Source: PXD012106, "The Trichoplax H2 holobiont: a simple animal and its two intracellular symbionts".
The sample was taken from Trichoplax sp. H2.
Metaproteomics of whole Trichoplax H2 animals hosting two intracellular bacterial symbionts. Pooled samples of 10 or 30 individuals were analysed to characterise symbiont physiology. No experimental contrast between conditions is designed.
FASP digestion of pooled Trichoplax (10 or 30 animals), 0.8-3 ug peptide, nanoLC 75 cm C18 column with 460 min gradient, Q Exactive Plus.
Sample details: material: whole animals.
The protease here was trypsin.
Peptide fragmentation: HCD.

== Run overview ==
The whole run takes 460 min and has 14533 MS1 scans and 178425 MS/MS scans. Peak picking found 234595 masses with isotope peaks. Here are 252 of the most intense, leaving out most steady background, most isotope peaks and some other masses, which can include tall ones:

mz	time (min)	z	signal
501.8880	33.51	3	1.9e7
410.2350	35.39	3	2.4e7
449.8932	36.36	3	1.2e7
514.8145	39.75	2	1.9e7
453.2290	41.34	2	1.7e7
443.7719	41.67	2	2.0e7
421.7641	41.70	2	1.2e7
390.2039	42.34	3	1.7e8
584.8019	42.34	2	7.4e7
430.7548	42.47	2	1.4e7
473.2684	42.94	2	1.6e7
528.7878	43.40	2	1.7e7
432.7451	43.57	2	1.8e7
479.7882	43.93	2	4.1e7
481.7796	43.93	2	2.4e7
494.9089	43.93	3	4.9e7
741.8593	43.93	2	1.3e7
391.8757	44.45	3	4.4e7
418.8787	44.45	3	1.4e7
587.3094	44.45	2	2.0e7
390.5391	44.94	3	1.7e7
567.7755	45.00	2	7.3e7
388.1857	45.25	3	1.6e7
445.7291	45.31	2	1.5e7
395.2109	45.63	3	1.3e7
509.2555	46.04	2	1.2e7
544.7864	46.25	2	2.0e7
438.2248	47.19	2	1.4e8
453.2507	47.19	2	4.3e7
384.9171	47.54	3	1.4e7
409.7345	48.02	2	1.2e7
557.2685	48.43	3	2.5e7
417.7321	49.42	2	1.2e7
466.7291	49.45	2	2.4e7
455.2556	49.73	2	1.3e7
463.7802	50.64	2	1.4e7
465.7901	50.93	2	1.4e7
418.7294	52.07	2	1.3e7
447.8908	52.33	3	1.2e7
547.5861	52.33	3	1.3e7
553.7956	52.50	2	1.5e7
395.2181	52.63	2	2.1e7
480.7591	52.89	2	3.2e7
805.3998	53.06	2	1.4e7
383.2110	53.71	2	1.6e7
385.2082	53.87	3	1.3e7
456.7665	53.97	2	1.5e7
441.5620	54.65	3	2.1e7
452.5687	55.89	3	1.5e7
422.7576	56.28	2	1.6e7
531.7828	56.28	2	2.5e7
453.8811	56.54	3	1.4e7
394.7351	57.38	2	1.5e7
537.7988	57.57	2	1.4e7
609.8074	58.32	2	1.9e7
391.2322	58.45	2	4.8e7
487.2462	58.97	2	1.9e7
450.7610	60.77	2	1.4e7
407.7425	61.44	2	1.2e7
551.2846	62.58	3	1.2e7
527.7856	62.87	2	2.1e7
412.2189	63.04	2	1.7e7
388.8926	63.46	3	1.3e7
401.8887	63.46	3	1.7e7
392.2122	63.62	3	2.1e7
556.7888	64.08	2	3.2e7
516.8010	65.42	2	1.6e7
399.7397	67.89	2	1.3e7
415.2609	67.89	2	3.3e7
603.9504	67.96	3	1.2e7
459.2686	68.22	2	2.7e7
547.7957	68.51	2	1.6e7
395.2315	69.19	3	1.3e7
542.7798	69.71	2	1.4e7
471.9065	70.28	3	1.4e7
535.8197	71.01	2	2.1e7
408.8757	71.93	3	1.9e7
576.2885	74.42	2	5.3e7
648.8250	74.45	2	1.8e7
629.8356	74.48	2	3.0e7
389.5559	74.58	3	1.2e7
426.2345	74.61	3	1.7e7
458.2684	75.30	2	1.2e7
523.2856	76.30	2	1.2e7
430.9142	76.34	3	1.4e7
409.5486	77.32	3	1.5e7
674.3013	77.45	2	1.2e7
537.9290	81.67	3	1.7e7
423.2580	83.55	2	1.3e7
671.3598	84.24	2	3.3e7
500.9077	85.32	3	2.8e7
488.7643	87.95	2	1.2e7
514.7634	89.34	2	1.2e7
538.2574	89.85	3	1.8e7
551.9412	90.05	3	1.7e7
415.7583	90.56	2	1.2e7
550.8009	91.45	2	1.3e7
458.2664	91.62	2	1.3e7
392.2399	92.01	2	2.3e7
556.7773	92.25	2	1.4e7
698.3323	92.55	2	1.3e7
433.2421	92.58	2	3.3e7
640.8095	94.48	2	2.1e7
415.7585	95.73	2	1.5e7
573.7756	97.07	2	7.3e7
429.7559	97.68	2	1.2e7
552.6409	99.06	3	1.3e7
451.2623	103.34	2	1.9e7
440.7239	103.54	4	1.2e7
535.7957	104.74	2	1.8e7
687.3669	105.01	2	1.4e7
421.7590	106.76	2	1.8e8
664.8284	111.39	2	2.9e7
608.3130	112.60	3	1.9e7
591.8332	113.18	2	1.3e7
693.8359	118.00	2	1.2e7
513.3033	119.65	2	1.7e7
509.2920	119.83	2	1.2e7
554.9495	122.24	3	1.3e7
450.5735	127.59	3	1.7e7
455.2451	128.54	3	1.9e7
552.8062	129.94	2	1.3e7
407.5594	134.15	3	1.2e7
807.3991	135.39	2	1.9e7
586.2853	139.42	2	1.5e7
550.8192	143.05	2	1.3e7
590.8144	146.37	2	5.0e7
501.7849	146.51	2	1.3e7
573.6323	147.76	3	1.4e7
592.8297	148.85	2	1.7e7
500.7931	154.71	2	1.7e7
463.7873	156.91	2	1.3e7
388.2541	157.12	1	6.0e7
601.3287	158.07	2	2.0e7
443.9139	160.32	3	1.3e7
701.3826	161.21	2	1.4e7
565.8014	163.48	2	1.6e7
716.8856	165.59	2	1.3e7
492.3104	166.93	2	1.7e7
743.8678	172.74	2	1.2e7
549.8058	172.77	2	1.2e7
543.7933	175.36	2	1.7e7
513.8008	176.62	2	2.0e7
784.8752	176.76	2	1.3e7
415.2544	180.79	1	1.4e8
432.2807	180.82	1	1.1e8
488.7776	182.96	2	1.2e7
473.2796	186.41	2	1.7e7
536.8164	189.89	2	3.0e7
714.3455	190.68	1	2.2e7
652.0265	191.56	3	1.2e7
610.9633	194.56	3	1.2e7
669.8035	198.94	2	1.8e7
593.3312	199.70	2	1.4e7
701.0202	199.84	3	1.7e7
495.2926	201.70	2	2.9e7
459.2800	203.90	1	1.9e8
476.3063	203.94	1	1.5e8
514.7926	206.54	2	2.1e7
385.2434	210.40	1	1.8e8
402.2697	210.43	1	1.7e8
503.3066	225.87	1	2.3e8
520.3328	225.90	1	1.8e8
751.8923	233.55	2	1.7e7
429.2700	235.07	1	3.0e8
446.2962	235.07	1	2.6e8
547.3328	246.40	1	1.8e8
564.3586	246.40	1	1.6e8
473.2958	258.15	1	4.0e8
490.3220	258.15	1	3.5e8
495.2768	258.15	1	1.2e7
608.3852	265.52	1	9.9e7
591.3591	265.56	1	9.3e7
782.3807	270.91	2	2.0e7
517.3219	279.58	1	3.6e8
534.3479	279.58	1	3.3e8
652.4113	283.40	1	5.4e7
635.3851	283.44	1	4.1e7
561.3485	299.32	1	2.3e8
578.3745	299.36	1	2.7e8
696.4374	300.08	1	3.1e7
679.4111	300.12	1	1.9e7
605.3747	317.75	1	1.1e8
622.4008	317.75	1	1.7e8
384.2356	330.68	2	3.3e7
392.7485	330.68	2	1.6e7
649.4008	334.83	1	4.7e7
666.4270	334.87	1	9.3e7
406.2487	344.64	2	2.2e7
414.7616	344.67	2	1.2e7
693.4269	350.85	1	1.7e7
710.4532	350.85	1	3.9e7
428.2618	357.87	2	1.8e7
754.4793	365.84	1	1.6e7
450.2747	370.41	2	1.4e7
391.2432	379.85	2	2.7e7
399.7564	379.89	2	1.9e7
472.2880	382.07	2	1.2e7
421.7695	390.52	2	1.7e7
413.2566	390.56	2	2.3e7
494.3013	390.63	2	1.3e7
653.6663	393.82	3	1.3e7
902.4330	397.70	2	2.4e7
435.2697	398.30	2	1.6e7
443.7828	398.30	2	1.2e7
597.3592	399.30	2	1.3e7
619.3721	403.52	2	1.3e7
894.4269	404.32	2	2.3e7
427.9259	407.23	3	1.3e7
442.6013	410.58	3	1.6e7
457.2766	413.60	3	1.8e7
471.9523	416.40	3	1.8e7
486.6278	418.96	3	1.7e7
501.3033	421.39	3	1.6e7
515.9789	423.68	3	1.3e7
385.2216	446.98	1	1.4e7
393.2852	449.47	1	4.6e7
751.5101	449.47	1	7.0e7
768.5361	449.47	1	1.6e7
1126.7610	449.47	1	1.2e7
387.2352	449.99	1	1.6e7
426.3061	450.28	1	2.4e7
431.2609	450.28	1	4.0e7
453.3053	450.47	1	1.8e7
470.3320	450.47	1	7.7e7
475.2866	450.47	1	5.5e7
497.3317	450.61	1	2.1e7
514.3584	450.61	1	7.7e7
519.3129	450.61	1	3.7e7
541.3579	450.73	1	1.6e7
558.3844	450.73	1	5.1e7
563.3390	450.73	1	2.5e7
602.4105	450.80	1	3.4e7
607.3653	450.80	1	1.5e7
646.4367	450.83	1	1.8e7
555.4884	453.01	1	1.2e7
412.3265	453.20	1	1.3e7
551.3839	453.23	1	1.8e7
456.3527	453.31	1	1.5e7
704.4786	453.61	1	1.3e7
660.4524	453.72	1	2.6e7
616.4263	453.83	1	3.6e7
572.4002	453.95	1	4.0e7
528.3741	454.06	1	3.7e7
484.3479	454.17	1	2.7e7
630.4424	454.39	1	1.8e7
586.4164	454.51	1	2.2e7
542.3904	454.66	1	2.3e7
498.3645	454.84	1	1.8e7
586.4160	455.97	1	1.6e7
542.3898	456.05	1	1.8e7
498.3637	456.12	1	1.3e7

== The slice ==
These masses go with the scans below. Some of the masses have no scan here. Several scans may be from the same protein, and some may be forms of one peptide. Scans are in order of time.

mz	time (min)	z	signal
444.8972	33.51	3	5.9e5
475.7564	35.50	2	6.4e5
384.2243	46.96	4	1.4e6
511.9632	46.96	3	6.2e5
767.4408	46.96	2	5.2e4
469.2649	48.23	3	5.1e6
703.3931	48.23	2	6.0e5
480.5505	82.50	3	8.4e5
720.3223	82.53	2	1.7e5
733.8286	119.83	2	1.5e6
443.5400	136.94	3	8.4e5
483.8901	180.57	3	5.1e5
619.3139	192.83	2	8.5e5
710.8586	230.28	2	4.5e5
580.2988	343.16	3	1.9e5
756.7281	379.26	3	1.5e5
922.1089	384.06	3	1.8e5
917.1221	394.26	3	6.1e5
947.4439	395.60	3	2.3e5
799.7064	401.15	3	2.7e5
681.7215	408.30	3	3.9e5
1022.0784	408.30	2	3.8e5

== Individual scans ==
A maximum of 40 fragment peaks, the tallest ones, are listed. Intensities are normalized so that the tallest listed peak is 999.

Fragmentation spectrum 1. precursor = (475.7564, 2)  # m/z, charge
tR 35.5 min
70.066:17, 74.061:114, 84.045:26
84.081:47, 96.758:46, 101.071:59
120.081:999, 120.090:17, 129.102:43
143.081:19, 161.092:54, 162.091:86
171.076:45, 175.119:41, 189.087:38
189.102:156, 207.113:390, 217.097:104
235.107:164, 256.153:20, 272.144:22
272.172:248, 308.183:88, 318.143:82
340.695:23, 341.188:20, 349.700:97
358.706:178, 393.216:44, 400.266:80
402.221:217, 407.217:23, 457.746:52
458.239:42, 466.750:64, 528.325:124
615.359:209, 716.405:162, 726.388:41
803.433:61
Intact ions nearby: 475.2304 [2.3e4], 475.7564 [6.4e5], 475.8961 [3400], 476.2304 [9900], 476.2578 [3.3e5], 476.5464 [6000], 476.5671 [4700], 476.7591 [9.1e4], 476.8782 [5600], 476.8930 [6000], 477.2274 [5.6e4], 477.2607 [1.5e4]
Leading candidate: FSTSQKPR
Match probability: 0.99
What each peak is:
imm(P)	70.066
imm(T)	74.061
imm(Q-NH3)	84.045
imm(K-NH3)	84.081
imm(Q)	101.071
imm(F)	120.081
ST-CO internal	161.092
ST-H2O internal	171.076
y1	175.119
ST internal	189.087
a2	207.113
b2-H2O	217.097
b2	235.107
y4-NH3²⁺	256.153
y2	272.172
y5²⁺	308.183
b3-H2O	318.143
y6-H2O²⁺	349.700
y6²⁺	358.706
y7-H2O²⁺	393.216
y3	400.266
y7²⁺	402.221
p-H2O²⁺	466.750
y4	528.325
y5	615.359
y6	716.405
y7	803.433

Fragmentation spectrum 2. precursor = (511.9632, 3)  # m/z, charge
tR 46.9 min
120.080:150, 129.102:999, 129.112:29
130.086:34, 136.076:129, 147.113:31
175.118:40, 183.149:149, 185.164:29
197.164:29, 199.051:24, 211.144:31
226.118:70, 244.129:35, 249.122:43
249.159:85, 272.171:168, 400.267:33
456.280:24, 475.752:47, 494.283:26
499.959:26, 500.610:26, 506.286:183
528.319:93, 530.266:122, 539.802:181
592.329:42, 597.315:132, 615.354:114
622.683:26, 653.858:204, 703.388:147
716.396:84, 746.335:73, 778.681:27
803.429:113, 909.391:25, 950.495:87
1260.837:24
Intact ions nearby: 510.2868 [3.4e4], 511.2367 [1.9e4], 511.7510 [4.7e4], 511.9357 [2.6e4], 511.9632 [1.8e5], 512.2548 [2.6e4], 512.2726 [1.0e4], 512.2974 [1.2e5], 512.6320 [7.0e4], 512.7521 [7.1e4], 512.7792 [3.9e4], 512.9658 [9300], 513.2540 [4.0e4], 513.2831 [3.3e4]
Relative to scan 1, the neutral mass is about 583.37 Da heavier. The peaks in common include scan 1's y1, y2, y3, y4, y5, y6 and y7.
Leading candidate: KVIDKFSTSQKPR
Match probability: 0.99
What each peak is:
imm(F)	120.080
imm(R)	129.112
y1	175.118
b2-NH3	211.144
DK internal	244.129
y2	272.171
y3	400.267
b4	456.280
y8²⁺	475.752
p-NH3³⁺	506.286
y4	528.319
y9²⁺	539.802
y10²⁺	597.315
y5	615.354
y11²⁺	653.858
y12²⁺	703.388
y6	716.396
y7	803.429
y8	950.495

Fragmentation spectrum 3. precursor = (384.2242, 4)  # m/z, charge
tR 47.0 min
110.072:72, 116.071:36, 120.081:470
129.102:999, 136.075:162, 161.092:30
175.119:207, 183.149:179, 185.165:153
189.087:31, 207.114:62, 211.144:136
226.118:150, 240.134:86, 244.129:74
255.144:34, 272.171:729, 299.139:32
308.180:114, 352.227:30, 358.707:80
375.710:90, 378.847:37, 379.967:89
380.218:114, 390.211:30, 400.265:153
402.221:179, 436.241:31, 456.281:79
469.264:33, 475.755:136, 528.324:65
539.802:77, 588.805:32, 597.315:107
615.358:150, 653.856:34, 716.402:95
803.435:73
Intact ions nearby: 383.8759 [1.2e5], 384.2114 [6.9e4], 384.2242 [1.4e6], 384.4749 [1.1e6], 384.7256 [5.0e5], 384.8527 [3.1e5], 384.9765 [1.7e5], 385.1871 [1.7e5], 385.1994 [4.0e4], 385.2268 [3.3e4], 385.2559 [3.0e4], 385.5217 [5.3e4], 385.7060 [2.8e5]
The same neutral mass as scan 2, at another charge and at about the same time. The peaks in common include that scan's y4, y5, y6, y7, y8²⁺, y9²⁺, y10²⁺ and y11²⁺.
Leading candidate: KVIDKFSTSQKPR
Match probability: 0.99
What each peak is:
imm(F)	120.081
ST-CO internal	161.092
y1	175.119
ST internal	189.087
b2-NH3	211.144
DK internal	244.129
y2-NH3	255.144
y2	272.171
y5²⁺	308.180
y6²⁺	358.707
p-NH3⁴⁺	379.967
p-NH3⁴⁺+i	380.218
y3	400.265
y7²⁺	402.221
y11³⁺	436.241
b4	456.281
y12³⁺	469.264
y8²⁺	475.755
y4	528.324
y9²⁺	539.802
y10-NH3²⁺	588.805
y10²⁺	597.315
y5	615.358
y11²⁺	653.856
y6	716.402
y7	803.435

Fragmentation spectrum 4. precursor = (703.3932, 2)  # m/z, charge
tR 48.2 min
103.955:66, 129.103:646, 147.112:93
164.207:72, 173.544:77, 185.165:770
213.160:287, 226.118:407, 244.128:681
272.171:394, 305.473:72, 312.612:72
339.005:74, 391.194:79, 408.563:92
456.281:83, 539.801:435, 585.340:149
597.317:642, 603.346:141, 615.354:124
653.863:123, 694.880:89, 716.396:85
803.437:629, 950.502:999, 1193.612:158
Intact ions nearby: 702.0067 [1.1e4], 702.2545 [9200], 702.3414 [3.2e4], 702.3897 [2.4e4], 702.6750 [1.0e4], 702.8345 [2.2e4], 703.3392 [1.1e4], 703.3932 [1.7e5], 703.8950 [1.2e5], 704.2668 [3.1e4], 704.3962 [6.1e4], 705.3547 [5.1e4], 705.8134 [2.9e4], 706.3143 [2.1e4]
Relative to scan 3, the neutral mass is about 128.10 Da lighter. The peaks in common include that scan's y2, y5, y6, y7, y9²⁺, y10²⁺ and y11²⁺.
Leading candidate: VIDKFSTSQKPR
Match probability: 0.99
What each peak is:
a2	185.165
b2	213.160
DK internal	244.128
y2	272.171
DKF internal	391.194
b4	456.281
y9²⁺	539.801
b5-H2O	585.340
y10²⁺	597.317
b5	603.346
y5	615.354
y11²⁺	653.863
p-NH3²⁺	694.880
y6	716.396
y7	803.437
y8	950.502
y10	1193.612

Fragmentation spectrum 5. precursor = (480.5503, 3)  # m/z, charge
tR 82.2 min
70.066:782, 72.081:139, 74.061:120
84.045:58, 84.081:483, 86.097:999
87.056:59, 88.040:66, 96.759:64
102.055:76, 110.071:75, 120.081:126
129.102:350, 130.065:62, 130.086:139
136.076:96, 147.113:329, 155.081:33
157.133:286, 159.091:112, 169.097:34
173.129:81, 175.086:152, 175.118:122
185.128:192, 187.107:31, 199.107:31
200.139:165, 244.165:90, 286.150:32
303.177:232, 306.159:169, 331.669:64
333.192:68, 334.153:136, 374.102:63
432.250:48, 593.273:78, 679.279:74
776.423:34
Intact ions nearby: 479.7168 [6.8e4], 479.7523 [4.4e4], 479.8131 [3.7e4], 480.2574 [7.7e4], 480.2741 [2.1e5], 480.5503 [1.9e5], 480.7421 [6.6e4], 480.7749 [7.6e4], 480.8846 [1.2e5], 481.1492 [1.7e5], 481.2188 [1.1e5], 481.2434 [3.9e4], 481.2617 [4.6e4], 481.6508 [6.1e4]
Leading candidate: KYDWPATC[Carbamidomethyl]DQR
Match probability: 0.90
What each peak is:
imm(P)	70.066
imm(T)	74.061
imm(Q-NH3)	84.045
imm(K-NH3)	84.081
imm(D)	88.040
imm(Y)	136.076
imm(W)	159.091
y1	175.118
y2-NH3	286.150
y2	303.177
b4	593.273
y5	679.279

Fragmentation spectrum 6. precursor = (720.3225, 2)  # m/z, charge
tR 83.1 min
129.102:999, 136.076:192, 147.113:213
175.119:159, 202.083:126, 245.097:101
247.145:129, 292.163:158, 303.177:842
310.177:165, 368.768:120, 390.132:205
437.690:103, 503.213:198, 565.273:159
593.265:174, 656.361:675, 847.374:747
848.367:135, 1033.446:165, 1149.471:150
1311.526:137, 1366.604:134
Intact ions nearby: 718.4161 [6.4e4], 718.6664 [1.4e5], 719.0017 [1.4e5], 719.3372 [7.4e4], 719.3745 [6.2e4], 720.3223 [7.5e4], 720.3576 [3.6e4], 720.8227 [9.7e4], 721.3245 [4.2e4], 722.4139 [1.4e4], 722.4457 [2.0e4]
Same neutral mass as scan 5, at another charge. The peaks in common include scan 5's b4, y1 and y2.
Leading candidate: KYDWPATC[Carbamidomethyl]DQR
Match probability: 0.99
What each peak is:
imm(Y)	136.076
y1	175.119
b2	292.163
y2	303.177
b8-NH3²⁺	503.213
a4	565.273
b4	593.265
y7	847.374
y8	1033.446
y10	1311.526

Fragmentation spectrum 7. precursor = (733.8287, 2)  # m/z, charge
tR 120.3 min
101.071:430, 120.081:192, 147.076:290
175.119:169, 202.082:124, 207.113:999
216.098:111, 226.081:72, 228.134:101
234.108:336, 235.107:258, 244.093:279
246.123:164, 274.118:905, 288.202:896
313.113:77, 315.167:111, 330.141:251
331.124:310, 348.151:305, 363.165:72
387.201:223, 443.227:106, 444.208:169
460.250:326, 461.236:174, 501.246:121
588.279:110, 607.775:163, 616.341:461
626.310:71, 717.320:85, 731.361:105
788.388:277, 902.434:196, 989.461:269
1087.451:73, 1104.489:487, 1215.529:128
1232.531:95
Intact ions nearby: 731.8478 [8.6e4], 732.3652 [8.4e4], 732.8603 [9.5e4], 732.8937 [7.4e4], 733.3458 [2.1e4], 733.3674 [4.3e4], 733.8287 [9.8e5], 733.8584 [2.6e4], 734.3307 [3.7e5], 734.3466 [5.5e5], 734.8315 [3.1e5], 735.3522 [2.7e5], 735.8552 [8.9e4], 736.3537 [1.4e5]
Leading candidate: SFQDSNGDGVGDLR
Match probability: 0.99
What each peak is:
imm(Q)	101.071
imm(F)	120.081
y1	175.119
SN internal	202.082
a2	207.113
QD-CO internal	216.098
b2	235.107
QD internal	244.093
y2	288.202
QDS-H2O internal	313.113
QDS internal	331.124
b3	363.165
y4-NH3	443.227
y4	460.250
y12-H2O²⁺	607.775
y6	616.341
y7	731.361
y8	788.388
y9	902.434
y10	989.461
y11	1104.489
y12-NH3	1215.529

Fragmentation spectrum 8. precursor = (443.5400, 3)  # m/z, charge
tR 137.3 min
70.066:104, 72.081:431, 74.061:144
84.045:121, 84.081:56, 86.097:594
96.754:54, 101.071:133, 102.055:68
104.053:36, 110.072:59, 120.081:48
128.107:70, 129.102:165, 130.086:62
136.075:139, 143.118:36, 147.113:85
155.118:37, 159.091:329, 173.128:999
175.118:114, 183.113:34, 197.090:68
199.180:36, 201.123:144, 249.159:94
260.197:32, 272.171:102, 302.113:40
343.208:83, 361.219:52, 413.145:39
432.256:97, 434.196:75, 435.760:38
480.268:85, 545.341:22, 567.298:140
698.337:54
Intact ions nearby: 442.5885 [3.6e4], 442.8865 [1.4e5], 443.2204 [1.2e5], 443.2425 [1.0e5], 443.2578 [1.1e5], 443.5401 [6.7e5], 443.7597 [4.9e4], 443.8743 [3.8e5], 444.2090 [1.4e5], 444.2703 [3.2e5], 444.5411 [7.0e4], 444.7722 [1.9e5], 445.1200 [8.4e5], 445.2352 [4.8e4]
Leading candidate: TVEDWMSHAPR
Match probability: 0.99
What each peak is:
imm(P)	70.066
imm(V)	72.081
a1	74.061
imm(E-H2O)	84.045
imm(E)	102.055
imm(M)	104.053
imm(H)	110.072
imm(W)	159.091
a2	173.128
y1	175.118
b2-H2O	183.113
b2	201.123
y2	272.171
DW internal	302.113
y3	343.208
y7-NH3²⁺	434.196
y4	480.268
y5	567.298
y6	698.337

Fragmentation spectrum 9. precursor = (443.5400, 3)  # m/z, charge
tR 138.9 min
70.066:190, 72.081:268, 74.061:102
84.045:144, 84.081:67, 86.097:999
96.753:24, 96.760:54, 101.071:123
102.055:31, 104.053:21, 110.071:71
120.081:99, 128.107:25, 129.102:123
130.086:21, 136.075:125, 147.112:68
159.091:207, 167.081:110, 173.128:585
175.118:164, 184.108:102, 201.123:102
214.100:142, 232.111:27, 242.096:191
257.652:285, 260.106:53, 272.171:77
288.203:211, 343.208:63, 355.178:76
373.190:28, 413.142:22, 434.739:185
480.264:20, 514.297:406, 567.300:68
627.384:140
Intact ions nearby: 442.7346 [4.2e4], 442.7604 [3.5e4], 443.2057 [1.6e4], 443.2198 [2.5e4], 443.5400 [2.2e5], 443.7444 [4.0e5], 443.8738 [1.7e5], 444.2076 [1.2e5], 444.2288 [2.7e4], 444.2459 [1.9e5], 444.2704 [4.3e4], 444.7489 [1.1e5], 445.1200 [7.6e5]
Same precursor as scan 8, but 2 min later. The peaks in common include scan 8's b2, y1, y2, y3, y4 and y5.
Leading candidate: TVEDWMSHAPR
Match probability: 0.99
What each peak is:
imm(P)	70.066
imm(V)	72.081
a1	74.061
imm(E-H2O)	84.045
imm(E)	102.055
imm(M)	104.053
imm(H)	110.071
imm(W)	159.091
a2	173.128
y1	175.118
b2	201.123
y2	272.171
y3	343.208
y4	480.264
y5	567.300

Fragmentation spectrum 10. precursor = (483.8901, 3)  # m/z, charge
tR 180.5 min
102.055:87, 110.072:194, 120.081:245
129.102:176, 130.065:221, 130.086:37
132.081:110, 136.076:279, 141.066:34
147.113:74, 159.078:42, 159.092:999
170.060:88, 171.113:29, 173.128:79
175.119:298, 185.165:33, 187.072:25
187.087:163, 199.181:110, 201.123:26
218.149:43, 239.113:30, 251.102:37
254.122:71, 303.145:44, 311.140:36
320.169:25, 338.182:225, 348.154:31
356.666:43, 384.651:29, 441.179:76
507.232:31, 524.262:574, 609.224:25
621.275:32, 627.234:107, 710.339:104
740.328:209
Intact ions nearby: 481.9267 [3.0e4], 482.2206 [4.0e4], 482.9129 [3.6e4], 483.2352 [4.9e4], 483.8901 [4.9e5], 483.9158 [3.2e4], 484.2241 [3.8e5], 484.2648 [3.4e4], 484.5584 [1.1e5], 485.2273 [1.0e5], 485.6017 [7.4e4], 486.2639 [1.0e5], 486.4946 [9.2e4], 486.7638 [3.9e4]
Leading candidate: ADTHSDLWWYR
Match probability: 0.99
What each peak is:
imm(H)	110.072
imm(Y)	136.076
a2	159.078
imm(W)	159.092
y1	175.119
b2	187.072
TH internal	239.113
y3-NH3²⁺	254.122
y2-H2O	320.169
y2	338.182
y3-NH3	507.232
y3	524.262
b6-H2O	609.224
b6	627.234
y4	710.339
b7	740.328

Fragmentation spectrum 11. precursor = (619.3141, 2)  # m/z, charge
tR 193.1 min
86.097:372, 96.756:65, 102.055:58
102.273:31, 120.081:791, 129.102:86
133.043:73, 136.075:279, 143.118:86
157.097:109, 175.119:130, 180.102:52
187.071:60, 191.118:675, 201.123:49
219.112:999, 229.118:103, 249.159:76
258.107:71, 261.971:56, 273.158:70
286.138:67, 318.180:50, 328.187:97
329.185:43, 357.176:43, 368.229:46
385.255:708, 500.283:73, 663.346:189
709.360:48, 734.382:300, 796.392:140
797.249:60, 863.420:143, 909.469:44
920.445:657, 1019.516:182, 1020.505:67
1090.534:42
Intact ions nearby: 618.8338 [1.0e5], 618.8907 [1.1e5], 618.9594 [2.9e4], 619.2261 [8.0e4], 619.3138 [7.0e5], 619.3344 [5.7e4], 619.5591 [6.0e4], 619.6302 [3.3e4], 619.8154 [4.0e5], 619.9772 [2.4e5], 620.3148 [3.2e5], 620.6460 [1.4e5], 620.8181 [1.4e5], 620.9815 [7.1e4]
Leading candidate: FAVGEAYN[Deamidated]PIR
Match probability: 0.99
What each peak is:
imm(L/I)	86.097
imm(E)	102.055
imm(F)	120.081
VG-CO internal	129.102
imm(Y)	136.075
VG internal	157.097
y1	175.119
GE internal	187.071
a2	191.118
b2	219.112
GEA internal	258.107
VGE internal	286.138
b3	318.180
AVGE internal	357.176
y3-NH3	368.229
y3	385.255
y4	500.283
y5	663.346
y6	734.382
y7	863.420
y8	920.445
y9	1019.516
y10	1090.534

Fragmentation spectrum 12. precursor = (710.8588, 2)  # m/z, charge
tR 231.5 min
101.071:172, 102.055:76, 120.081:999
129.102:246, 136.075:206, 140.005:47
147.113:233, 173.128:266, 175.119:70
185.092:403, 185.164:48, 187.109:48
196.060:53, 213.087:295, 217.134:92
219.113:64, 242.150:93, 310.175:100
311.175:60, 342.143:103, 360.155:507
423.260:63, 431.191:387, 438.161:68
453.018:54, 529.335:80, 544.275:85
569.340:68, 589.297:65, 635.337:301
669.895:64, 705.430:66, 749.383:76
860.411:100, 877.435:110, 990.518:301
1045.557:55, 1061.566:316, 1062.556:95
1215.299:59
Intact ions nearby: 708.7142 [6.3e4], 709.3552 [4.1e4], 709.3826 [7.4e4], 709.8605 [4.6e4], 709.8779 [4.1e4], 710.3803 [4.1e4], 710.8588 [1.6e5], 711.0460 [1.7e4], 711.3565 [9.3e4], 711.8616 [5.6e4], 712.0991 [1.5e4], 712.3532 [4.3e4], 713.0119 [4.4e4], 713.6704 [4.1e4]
Leading candidate: DPFALQNPDIYK
Match probability: 0.99
What each peak is:
imm(Q)	101.071
imm(F)	120.081
y1-H2O	129.102
imm(Y)	136.075
y1	147.113
a2	185.092
b2	213.087
FA internal	219.113
LQ internal	242.150
y2	310.175
b3-H2O	342.143
b3	360.155
y3	423.260
b4	431.191
b5	544.275
y5	635.337
y6	749.383
y7-NH3	860.411
y7	877.435
y8	990.518
y9	1061.566

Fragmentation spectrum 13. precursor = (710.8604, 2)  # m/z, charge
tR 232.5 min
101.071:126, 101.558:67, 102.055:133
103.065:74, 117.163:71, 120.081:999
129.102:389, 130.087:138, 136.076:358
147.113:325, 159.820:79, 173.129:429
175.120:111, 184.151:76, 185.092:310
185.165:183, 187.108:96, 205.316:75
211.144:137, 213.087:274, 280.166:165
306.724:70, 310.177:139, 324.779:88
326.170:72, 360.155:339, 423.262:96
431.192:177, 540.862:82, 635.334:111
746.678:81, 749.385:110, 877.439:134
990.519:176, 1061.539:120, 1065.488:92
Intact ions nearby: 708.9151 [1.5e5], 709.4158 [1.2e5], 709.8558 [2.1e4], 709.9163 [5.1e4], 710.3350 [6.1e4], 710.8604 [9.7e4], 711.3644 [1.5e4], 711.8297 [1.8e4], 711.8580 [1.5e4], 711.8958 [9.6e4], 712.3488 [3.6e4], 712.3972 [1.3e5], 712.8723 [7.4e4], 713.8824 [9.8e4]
Same precursor as scan 12. Shared peaks include that scan's b4, y1, y2, y3, y5, y6, y7 and y8.
Leading candidate: DPFALQNPDIYK
Match probability: 0.99
What each peak is:
imm(Q)	101.071
imm(F)	120.081
y1-H2O	129.102
y1-NH3	130.087
imm(Y)	136.076
y1	147.113
a2	185.092
b2	213.087
y2	310.177
PDI internal	326.170
b3	360.155
y3	423.262
b4	431.192
y5	635.334
y6	749.385
y7	877.439
y8	990.519

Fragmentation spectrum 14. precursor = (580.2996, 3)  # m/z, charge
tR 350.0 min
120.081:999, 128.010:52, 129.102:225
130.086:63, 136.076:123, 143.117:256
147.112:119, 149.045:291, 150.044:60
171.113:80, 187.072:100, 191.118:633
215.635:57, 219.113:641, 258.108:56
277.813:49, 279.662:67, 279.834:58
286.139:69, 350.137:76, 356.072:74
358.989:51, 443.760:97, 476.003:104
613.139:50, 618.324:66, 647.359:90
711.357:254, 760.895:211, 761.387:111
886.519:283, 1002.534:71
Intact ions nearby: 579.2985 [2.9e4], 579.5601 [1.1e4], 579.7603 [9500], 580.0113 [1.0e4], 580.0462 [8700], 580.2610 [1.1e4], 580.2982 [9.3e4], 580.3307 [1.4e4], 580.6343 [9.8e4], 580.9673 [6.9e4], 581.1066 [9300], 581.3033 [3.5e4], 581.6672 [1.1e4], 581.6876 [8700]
Leading candidate: FAVGEAYN[Deamidated]PIREIMK
Match probability: 0.85
What each peak is:
imm(F)	120.081
y1-H2O	129.102
y1-NH3	130.086
imm(Y)	136.076
AV-CO internal	143.117
y1	147.112
AV internal	171.113
GE internal	187.072
a2	191.118
b2	219.113
GEA internal	258.108
VGE internal	286.139
AYN[Deamidated] internal	350.137
y7²⁺	443.760
y10²⁺	618.324
y12²⁺	711.357
y13²⁺	760.895
y7	886.519

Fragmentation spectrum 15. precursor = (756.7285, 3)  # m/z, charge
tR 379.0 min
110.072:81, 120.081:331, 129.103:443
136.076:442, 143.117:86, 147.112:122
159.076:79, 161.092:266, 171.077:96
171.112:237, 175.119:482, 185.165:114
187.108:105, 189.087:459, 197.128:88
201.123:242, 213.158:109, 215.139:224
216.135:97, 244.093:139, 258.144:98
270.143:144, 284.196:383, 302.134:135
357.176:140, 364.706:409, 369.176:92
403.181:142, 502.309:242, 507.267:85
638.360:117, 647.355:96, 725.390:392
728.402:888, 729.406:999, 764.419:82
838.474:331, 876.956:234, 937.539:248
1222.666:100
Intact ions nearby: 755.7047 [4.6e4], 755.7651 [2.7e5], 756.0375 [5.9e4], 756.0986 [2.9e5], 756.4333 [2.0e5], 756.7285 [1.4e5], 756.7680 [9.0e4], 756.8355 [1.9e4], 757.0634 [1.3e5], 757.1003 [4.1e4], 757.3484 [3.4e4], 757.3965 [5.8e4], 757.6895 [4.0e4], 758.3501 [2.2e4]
Leading candidate: TSVDLSAVSDAGDIVLSSTFKR
Match probability: 0.90
What each peak is:
imm(F)	120.081
a2	161.092
b2-H2O	171.077
y1	175.119
b2	189.087
DAG internal	244.093
SAV internal	258.144
b3-H2O	270.143
SVD internal	302.134
AGDI internal	357.176
b4	403.181
y5	638.360
y12²⁺	647.355
y6	725.390
y7	838.474
y17²⁺	876.956
y8	937.539
y11	1222.666

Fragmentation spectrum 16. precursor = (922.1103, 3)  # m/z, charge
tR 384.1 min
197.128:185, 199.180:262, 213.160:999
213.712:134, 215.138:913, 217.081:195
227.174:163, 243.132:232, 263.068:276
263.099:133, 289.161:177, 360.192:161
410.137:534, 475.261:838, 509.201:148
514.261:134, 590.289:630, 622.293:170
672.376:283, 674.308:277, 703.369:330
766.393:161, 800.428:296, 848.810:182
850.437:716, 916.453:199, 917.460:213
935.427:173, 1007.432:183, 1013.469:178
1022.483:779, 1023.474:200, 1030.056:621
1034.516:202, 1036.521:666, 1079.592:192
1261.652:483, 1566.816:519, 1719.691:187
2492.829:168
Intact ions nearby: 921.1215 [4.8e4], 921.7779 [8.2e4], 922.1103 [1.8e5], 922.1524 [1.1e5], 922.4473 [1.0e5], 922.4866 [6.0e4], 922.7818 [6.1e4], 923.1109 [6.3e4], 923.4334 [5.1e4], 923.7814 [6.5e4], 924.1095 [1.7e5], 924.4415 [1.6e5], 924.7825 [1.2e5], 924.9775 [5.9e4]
Leading candidate: LVM[Oxidation]DFVPN[Deamidated]HTSDLNQWFIDSVNR
Match probability: 0.55
Close rivals: LVM[Oxidation]DFVPNHTSDLNQWFIDSVNR with an M+1 precursor (0.20); LVM[Oxidation]DFVPNHTSDLN[Deamidated]QWFIDSVNR (0.10)
What each peak is (first sequence):
VP internal	197.128
b2	213.160
M[Oxidation]D internal	263.068
y2	289.161
b3	360.192
M[Oxidation]DF internal	410.137
y4	475.261
y5	590.289
b5	622.293
y6	703.369
y7	850.437
y15²⁺	916.453
y17-H2O²⁺	1013.469
y17²⁺	1022.483
y8	1036.521

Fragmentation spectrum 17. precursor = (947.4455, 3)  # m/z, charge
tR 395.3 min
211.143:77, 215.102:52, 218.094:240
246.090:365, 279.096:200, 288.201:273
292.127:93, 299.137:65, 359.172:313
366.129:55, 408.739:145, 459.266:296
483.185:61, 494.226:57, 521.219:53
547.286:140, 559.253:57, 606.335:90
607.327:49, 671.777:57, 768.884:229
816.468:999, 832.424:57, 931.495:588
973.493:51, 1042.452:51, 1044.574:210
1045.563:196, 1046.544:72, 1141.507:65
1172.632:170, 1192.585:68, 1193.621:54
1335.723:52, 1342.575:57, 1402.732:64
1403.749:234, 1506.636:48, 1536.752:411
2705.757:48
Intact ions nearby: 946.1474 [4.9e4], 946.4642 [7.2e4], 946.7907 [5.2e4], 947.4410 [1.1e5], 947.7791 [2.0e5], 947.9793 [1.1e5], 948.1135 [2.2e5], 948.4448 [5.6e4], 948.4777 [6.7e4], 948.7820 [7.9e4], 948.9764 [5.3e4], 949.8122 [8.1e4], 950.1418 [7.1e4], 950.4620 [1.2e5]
Leading candidate: SPMKDFGYDVSDYYQIDPLFGNLR
Match probability: 0.90
What each peak is:
PL internal	211.143
DV internal	215.102
YD internal	279.096
y2	288.201
YQ internal	292.127
SDY internal	366.129
y7²⁺	408.739
y4	459.266
DFGY internal	483.185
b9²⁺	521.219
b5	559.253
y5	606.335
b12²⁺	671.777
y7	816.468
y8	931.495
y9	1044.574
y10	1172.632
y11	1335.723
b12	1342.575

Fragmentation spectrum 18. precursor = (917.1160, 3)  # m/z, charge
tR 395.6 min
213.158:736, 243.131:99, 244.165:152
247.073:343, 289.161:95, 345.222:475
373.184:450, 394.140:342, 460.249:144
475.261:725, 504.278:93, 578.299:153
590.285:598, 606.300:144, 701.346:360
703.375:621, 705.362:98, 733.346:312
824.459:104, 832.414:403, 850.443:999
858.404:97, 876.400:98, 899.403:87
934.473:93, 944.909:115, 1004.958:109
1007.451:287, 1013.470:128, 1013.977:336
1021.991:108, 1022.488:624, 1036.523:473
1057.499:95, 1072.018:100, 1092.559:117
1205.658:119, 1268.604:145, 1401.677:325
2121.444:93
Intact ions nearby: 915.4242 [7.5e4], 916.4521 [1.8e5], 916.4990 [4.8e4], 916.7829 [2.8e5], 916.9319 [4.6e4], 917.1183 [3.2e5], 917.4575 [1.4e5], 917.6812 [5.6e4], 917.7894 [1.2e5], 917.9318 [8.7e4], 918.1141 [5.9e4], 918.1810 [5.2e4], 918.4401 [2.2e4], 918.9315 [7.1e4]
Leading candidate: LVMDFVPNHTSDLNQWFIDSVNR with an M+2 precursor
Match probability: 0.70
Close rivals: LVMDFVPN[Deamidated]HTSDLNQWFIDSVNR with an M+1 precursor (0.10); LVMDFVPNHTSDLN[Deamidated]QWFIDSVNR with an M+1 precursor (0.05)
What each peak is (first sequence):
b2	213.158
MD internal	247.073
y2	289.161
MDF internal	394.140
y4	475.261
a5	578.299
y5	590.285
b5	606.300
y6	703.375
b6	705.362
y7	850.443
y17-NH3²⁺	1013.470
b17-H2O²⁺	1013.977
y17²⁺	1021.991
y17²⁺+i	1022.488
y8	1036.523

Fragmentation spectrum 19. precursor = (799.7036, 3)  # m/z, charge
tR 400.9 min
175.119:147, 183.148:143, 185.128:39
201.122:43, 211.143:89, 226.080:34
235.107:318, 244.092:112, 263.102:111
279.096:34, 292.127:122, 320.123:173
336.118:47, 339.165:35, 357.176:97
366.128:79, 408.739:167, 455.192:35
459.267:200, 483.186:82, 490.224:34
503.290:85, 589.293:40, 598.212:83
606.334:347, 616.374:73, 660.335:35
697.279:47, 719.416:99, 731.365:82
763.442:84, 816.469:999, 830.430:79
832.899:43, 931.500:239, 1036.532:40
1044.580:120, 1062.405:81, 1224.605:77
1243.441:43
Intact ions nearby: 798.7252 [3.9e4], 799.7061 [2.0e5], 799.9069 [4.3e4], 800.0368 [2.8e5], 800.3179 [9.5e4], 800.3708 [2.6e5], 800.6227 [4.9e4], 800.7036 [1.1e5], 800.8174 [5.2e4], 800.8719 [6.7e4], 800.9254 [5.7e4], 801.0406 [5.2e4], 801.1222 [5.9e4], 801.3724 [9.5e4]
Against scan 17, the neutral mass is about 443.23 Da lighter. The peaks in common include scan 17's y4, y5, y7, y7²⁺, y8 and y9.
Leading candidate: DFGYDVSDYYQIDPLFGNLR
Match probability: 0.99
What each peak is:
y1	175.119
PL-CO internal	183.148
PL internal	211.143
a2	235.107
b2	263.102
YD internal	279.096
a3	292.127
b3	320.123
GYD internal	336.118
QID internal	357.176
SDY internal	366.128
y7²⁺	408.739
a4	455.192
y4	459.267
b4	483.186
b5	598.212
y5	606.334
b6	697.279
y6	719.416
y7	816.469
y8	931.500
y9	1044.580
b9	1062.405

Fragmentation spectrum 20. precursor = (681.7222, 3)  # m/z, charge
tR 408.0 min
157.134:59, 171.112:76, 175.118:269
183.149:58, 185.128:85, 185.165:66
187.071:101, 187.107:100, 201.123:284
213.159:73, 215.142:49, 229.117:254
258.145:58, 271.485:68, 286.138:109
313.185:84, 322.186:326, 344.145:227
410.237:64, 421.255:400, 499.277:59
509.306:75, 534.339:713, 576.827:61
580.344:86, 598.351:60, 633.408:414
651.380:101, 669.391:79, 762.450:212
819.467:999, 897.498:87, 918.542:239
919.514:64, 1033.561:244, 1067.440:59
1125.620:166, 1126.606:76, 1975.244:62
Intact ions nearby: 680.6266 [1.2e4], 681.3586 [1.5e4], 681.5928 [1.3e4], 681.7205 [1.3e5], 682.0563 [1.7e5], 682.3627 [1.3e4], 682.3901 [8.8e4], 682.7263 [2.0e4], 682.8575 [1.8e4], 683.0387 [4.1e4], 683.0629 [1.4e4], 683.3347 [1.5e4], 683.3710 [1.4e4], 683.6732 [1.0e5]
Leading candidate: VGTVGLAAIDLDVGEVLVFR
Match probability: 0.98
What each peak is:
LA-CO internal	157.134
GL internal	171.112
y1	175.118
LA internal	185.128
VL-CO internal	185.165
GE internal	187.071
TV internal	201.123
VL internal	213.159
ID internal	229.117
b3	258.145
VGE internal	286.138
GLAA internal	313.185
y2	322.186
DLD internal	344.145
y7²⁺	410.237
y3	421.255
b6-H2O	509.306
y4	534.339
b7-H2O	580.344
b7	598.351
y5	633.408
b8-H2O	651.380
b8	669.391
y6	762.450
y7	819.467
b10	897.498
y8	918.542
y9	1033.561
b12	1125.620

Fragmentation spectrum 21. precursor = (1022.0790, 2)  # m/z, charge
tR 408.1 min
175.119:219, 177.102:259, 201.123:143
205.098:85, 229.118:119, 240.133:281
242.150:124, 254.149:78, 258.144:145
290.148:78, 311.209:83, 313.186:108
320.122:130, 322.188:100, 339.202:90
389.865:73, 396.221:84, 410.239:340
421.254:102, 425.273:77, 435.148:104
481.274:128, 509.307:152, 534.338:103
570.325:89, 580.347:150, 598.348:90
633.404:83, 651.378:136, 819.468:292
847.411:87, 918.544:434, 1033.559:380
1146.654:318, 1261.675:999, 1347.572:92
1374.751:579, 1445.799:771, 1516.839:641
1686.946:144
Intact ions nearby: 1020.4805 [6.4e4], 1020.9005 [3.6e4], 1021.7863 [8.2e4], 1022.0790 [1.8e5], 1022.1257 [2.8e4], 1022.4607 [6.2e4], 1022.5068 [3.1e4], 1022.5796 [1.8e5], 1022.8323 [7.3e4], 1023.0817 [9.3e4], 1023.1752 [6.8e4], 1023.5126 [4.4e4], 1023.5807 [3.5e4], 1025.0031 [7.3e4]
The same neutral mass as scan 20, in a different charge state and at about the same time. The peaks in common include scan 20's y1, y2, y3, y4, y5, y7, y8 and y9.
Leading candidate: VGTVGLAAIDLDVGEVLVFR
Match probability: 0.99
What each peak is:
y1	175.119
TV internal	201.123
ID internal	229.118
b3-H2O	240.133
GLA internal	242.150
b3	258.144
GLAA internal	313.186
y2	322.188
b4-H2O	339.202
b5-H2O	396.221
y3	421.254
b6-H2O	509.307
y4	534.338
b7-H2O	580.347
b7	598.348
y5	633.404
b8-H2O	651.378
y7	819.468
y8	918.544
y9	1033.559
y10	1146.654
y11	1261.675
y12	1374.751
y13	1445.799
y14	1516.839
y16	1686.946

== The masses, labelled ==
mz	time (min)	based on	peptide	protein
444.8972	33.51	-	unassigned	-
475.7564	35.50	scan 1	FSTSQKPR	Glycosyl hydrolase family 13 catalytic domain-containing protein (B3RKN9)
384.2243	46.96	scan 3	KVIDKFSTSQKPR	Glycosyl hydrolase family 13 catalytic domain-containing protein (B3RKN9)
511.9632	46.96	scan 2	KVIDKFSTSQKPR	Glycosyl hydrolase family 13 catalytic domain-containing protein (B3RKN9)
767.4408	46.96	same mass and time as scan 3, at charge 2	KVIDKFSTSQKPR	Glycosyl hydrolase family 13 catalytic domain-containing protein (B3RKN9)
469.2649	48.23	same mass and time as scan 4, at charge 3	VIDKFSTSQKPR	Glycosyl hydrolase family 13 catalytic domain-containing protein (B3RKN9)
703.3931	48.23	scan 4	VIDKFSTSQKPR	Glycosyl hydrolase family 13 catalytic domain-containing protein (B3RKN9)
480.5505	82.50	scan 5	KYDWPATC[Carbamidomethyl]DQR	Glycosyl hydrolase family 13 catalytic domain-containing protein (B3RKN9)
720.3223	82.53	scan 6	KYDWPATC[Carbamidomethyl]DQR	Glycosyl hydrolase family 13 catalytic domain-containing protein (B3RKN9)
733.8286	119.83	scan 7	SFQDSNGDGVGDLR	Glycosyl hydrolase family 13 catalytic domain-containing protein (B3RKN9)
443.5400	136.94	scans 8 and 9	TVEDWMSHAPR	Glycosyl hydrolase family 13 catalytic domain-containing protein (B3RKN9)
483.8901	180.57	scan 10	ADTHSDLWWYR	Glycosyl hydrolase family 13 catalytic domain-containing protein (B3RKN9)
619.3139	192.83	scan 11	FAVGEAYN[Deamidated]PIR	Glycosyl hydrolase family 13 catalytic domain-containing protein (B3RKN9)
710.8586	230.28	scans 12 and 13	DPFALQNPDIYK	Glycosyl hydrolase family 13 catalytic domain-containing protein (B3RKN9)
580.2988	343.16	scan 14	FAVGEAYN[Deamidated]PIREIMK	Glycosyl hydrolase family 13 catalytic domain-containing protein (B3RKN9)
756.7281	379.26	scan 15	TSVDLSAVSDAGDIVLSSTFKR	Glycosyl hydrolase family 13 catalytic domain-containing protein (B3RKN9)
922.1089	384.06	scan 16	LVM[Oxidation]DFVPN[Deamidated]HTSDLNQWFIDSVNR (uncertain)	Glycosyl hydrolase family 13 catalytic domain-containing protein (B3RKN9)
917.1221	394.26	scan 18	LVMDFVPNHTSDLNQWFIDSVNR with an M+2 precursor (uncertain)	Glycosyl hydrolase family 13 catalytic domain-containing protein (B3RKN9)
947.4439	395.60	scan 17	SPMKDFGYDVSDYYQIDPLFGNLR	Glycosyl hydrolase family 13 catalytic domain-containing protein (B3RKN9)
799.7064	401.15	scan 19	DFGYDVSDYYQIDPLFGNLR	Glycosyl hydrolase family 13 catalytic domain-containing protein (B3RKN9)
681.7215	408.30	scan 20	VGTVGLAAIDLDVGEVLVFR	Glycosyl hydrolase family 13 catalytic domain-containing protein (B3RKN9)
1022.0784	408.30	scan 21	VGTVGLAAIDLDVGEVLVFR	Glycosyl hydrolase family 13 catalytic domain-containing protein (B3RKN9)

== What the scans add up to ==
- Scans 1, 2, 3, 4, 5, 6, 7, 8, 9, 10, 11, 12, 13, 14, 15, 16, 17, 18, 19, 20 and 21: 15 peptides of Glycosyl hydrolase family 13 catalytic domain-containing protein (TRIADDRAFT_52838, B3RKN9, Trichoplax adhaerens). These scans cover residues 76-86, 102-115, 140-163, 179-201, 339-366, 397-407, 468-479, 525-535 and 585-626 of its 629 residues.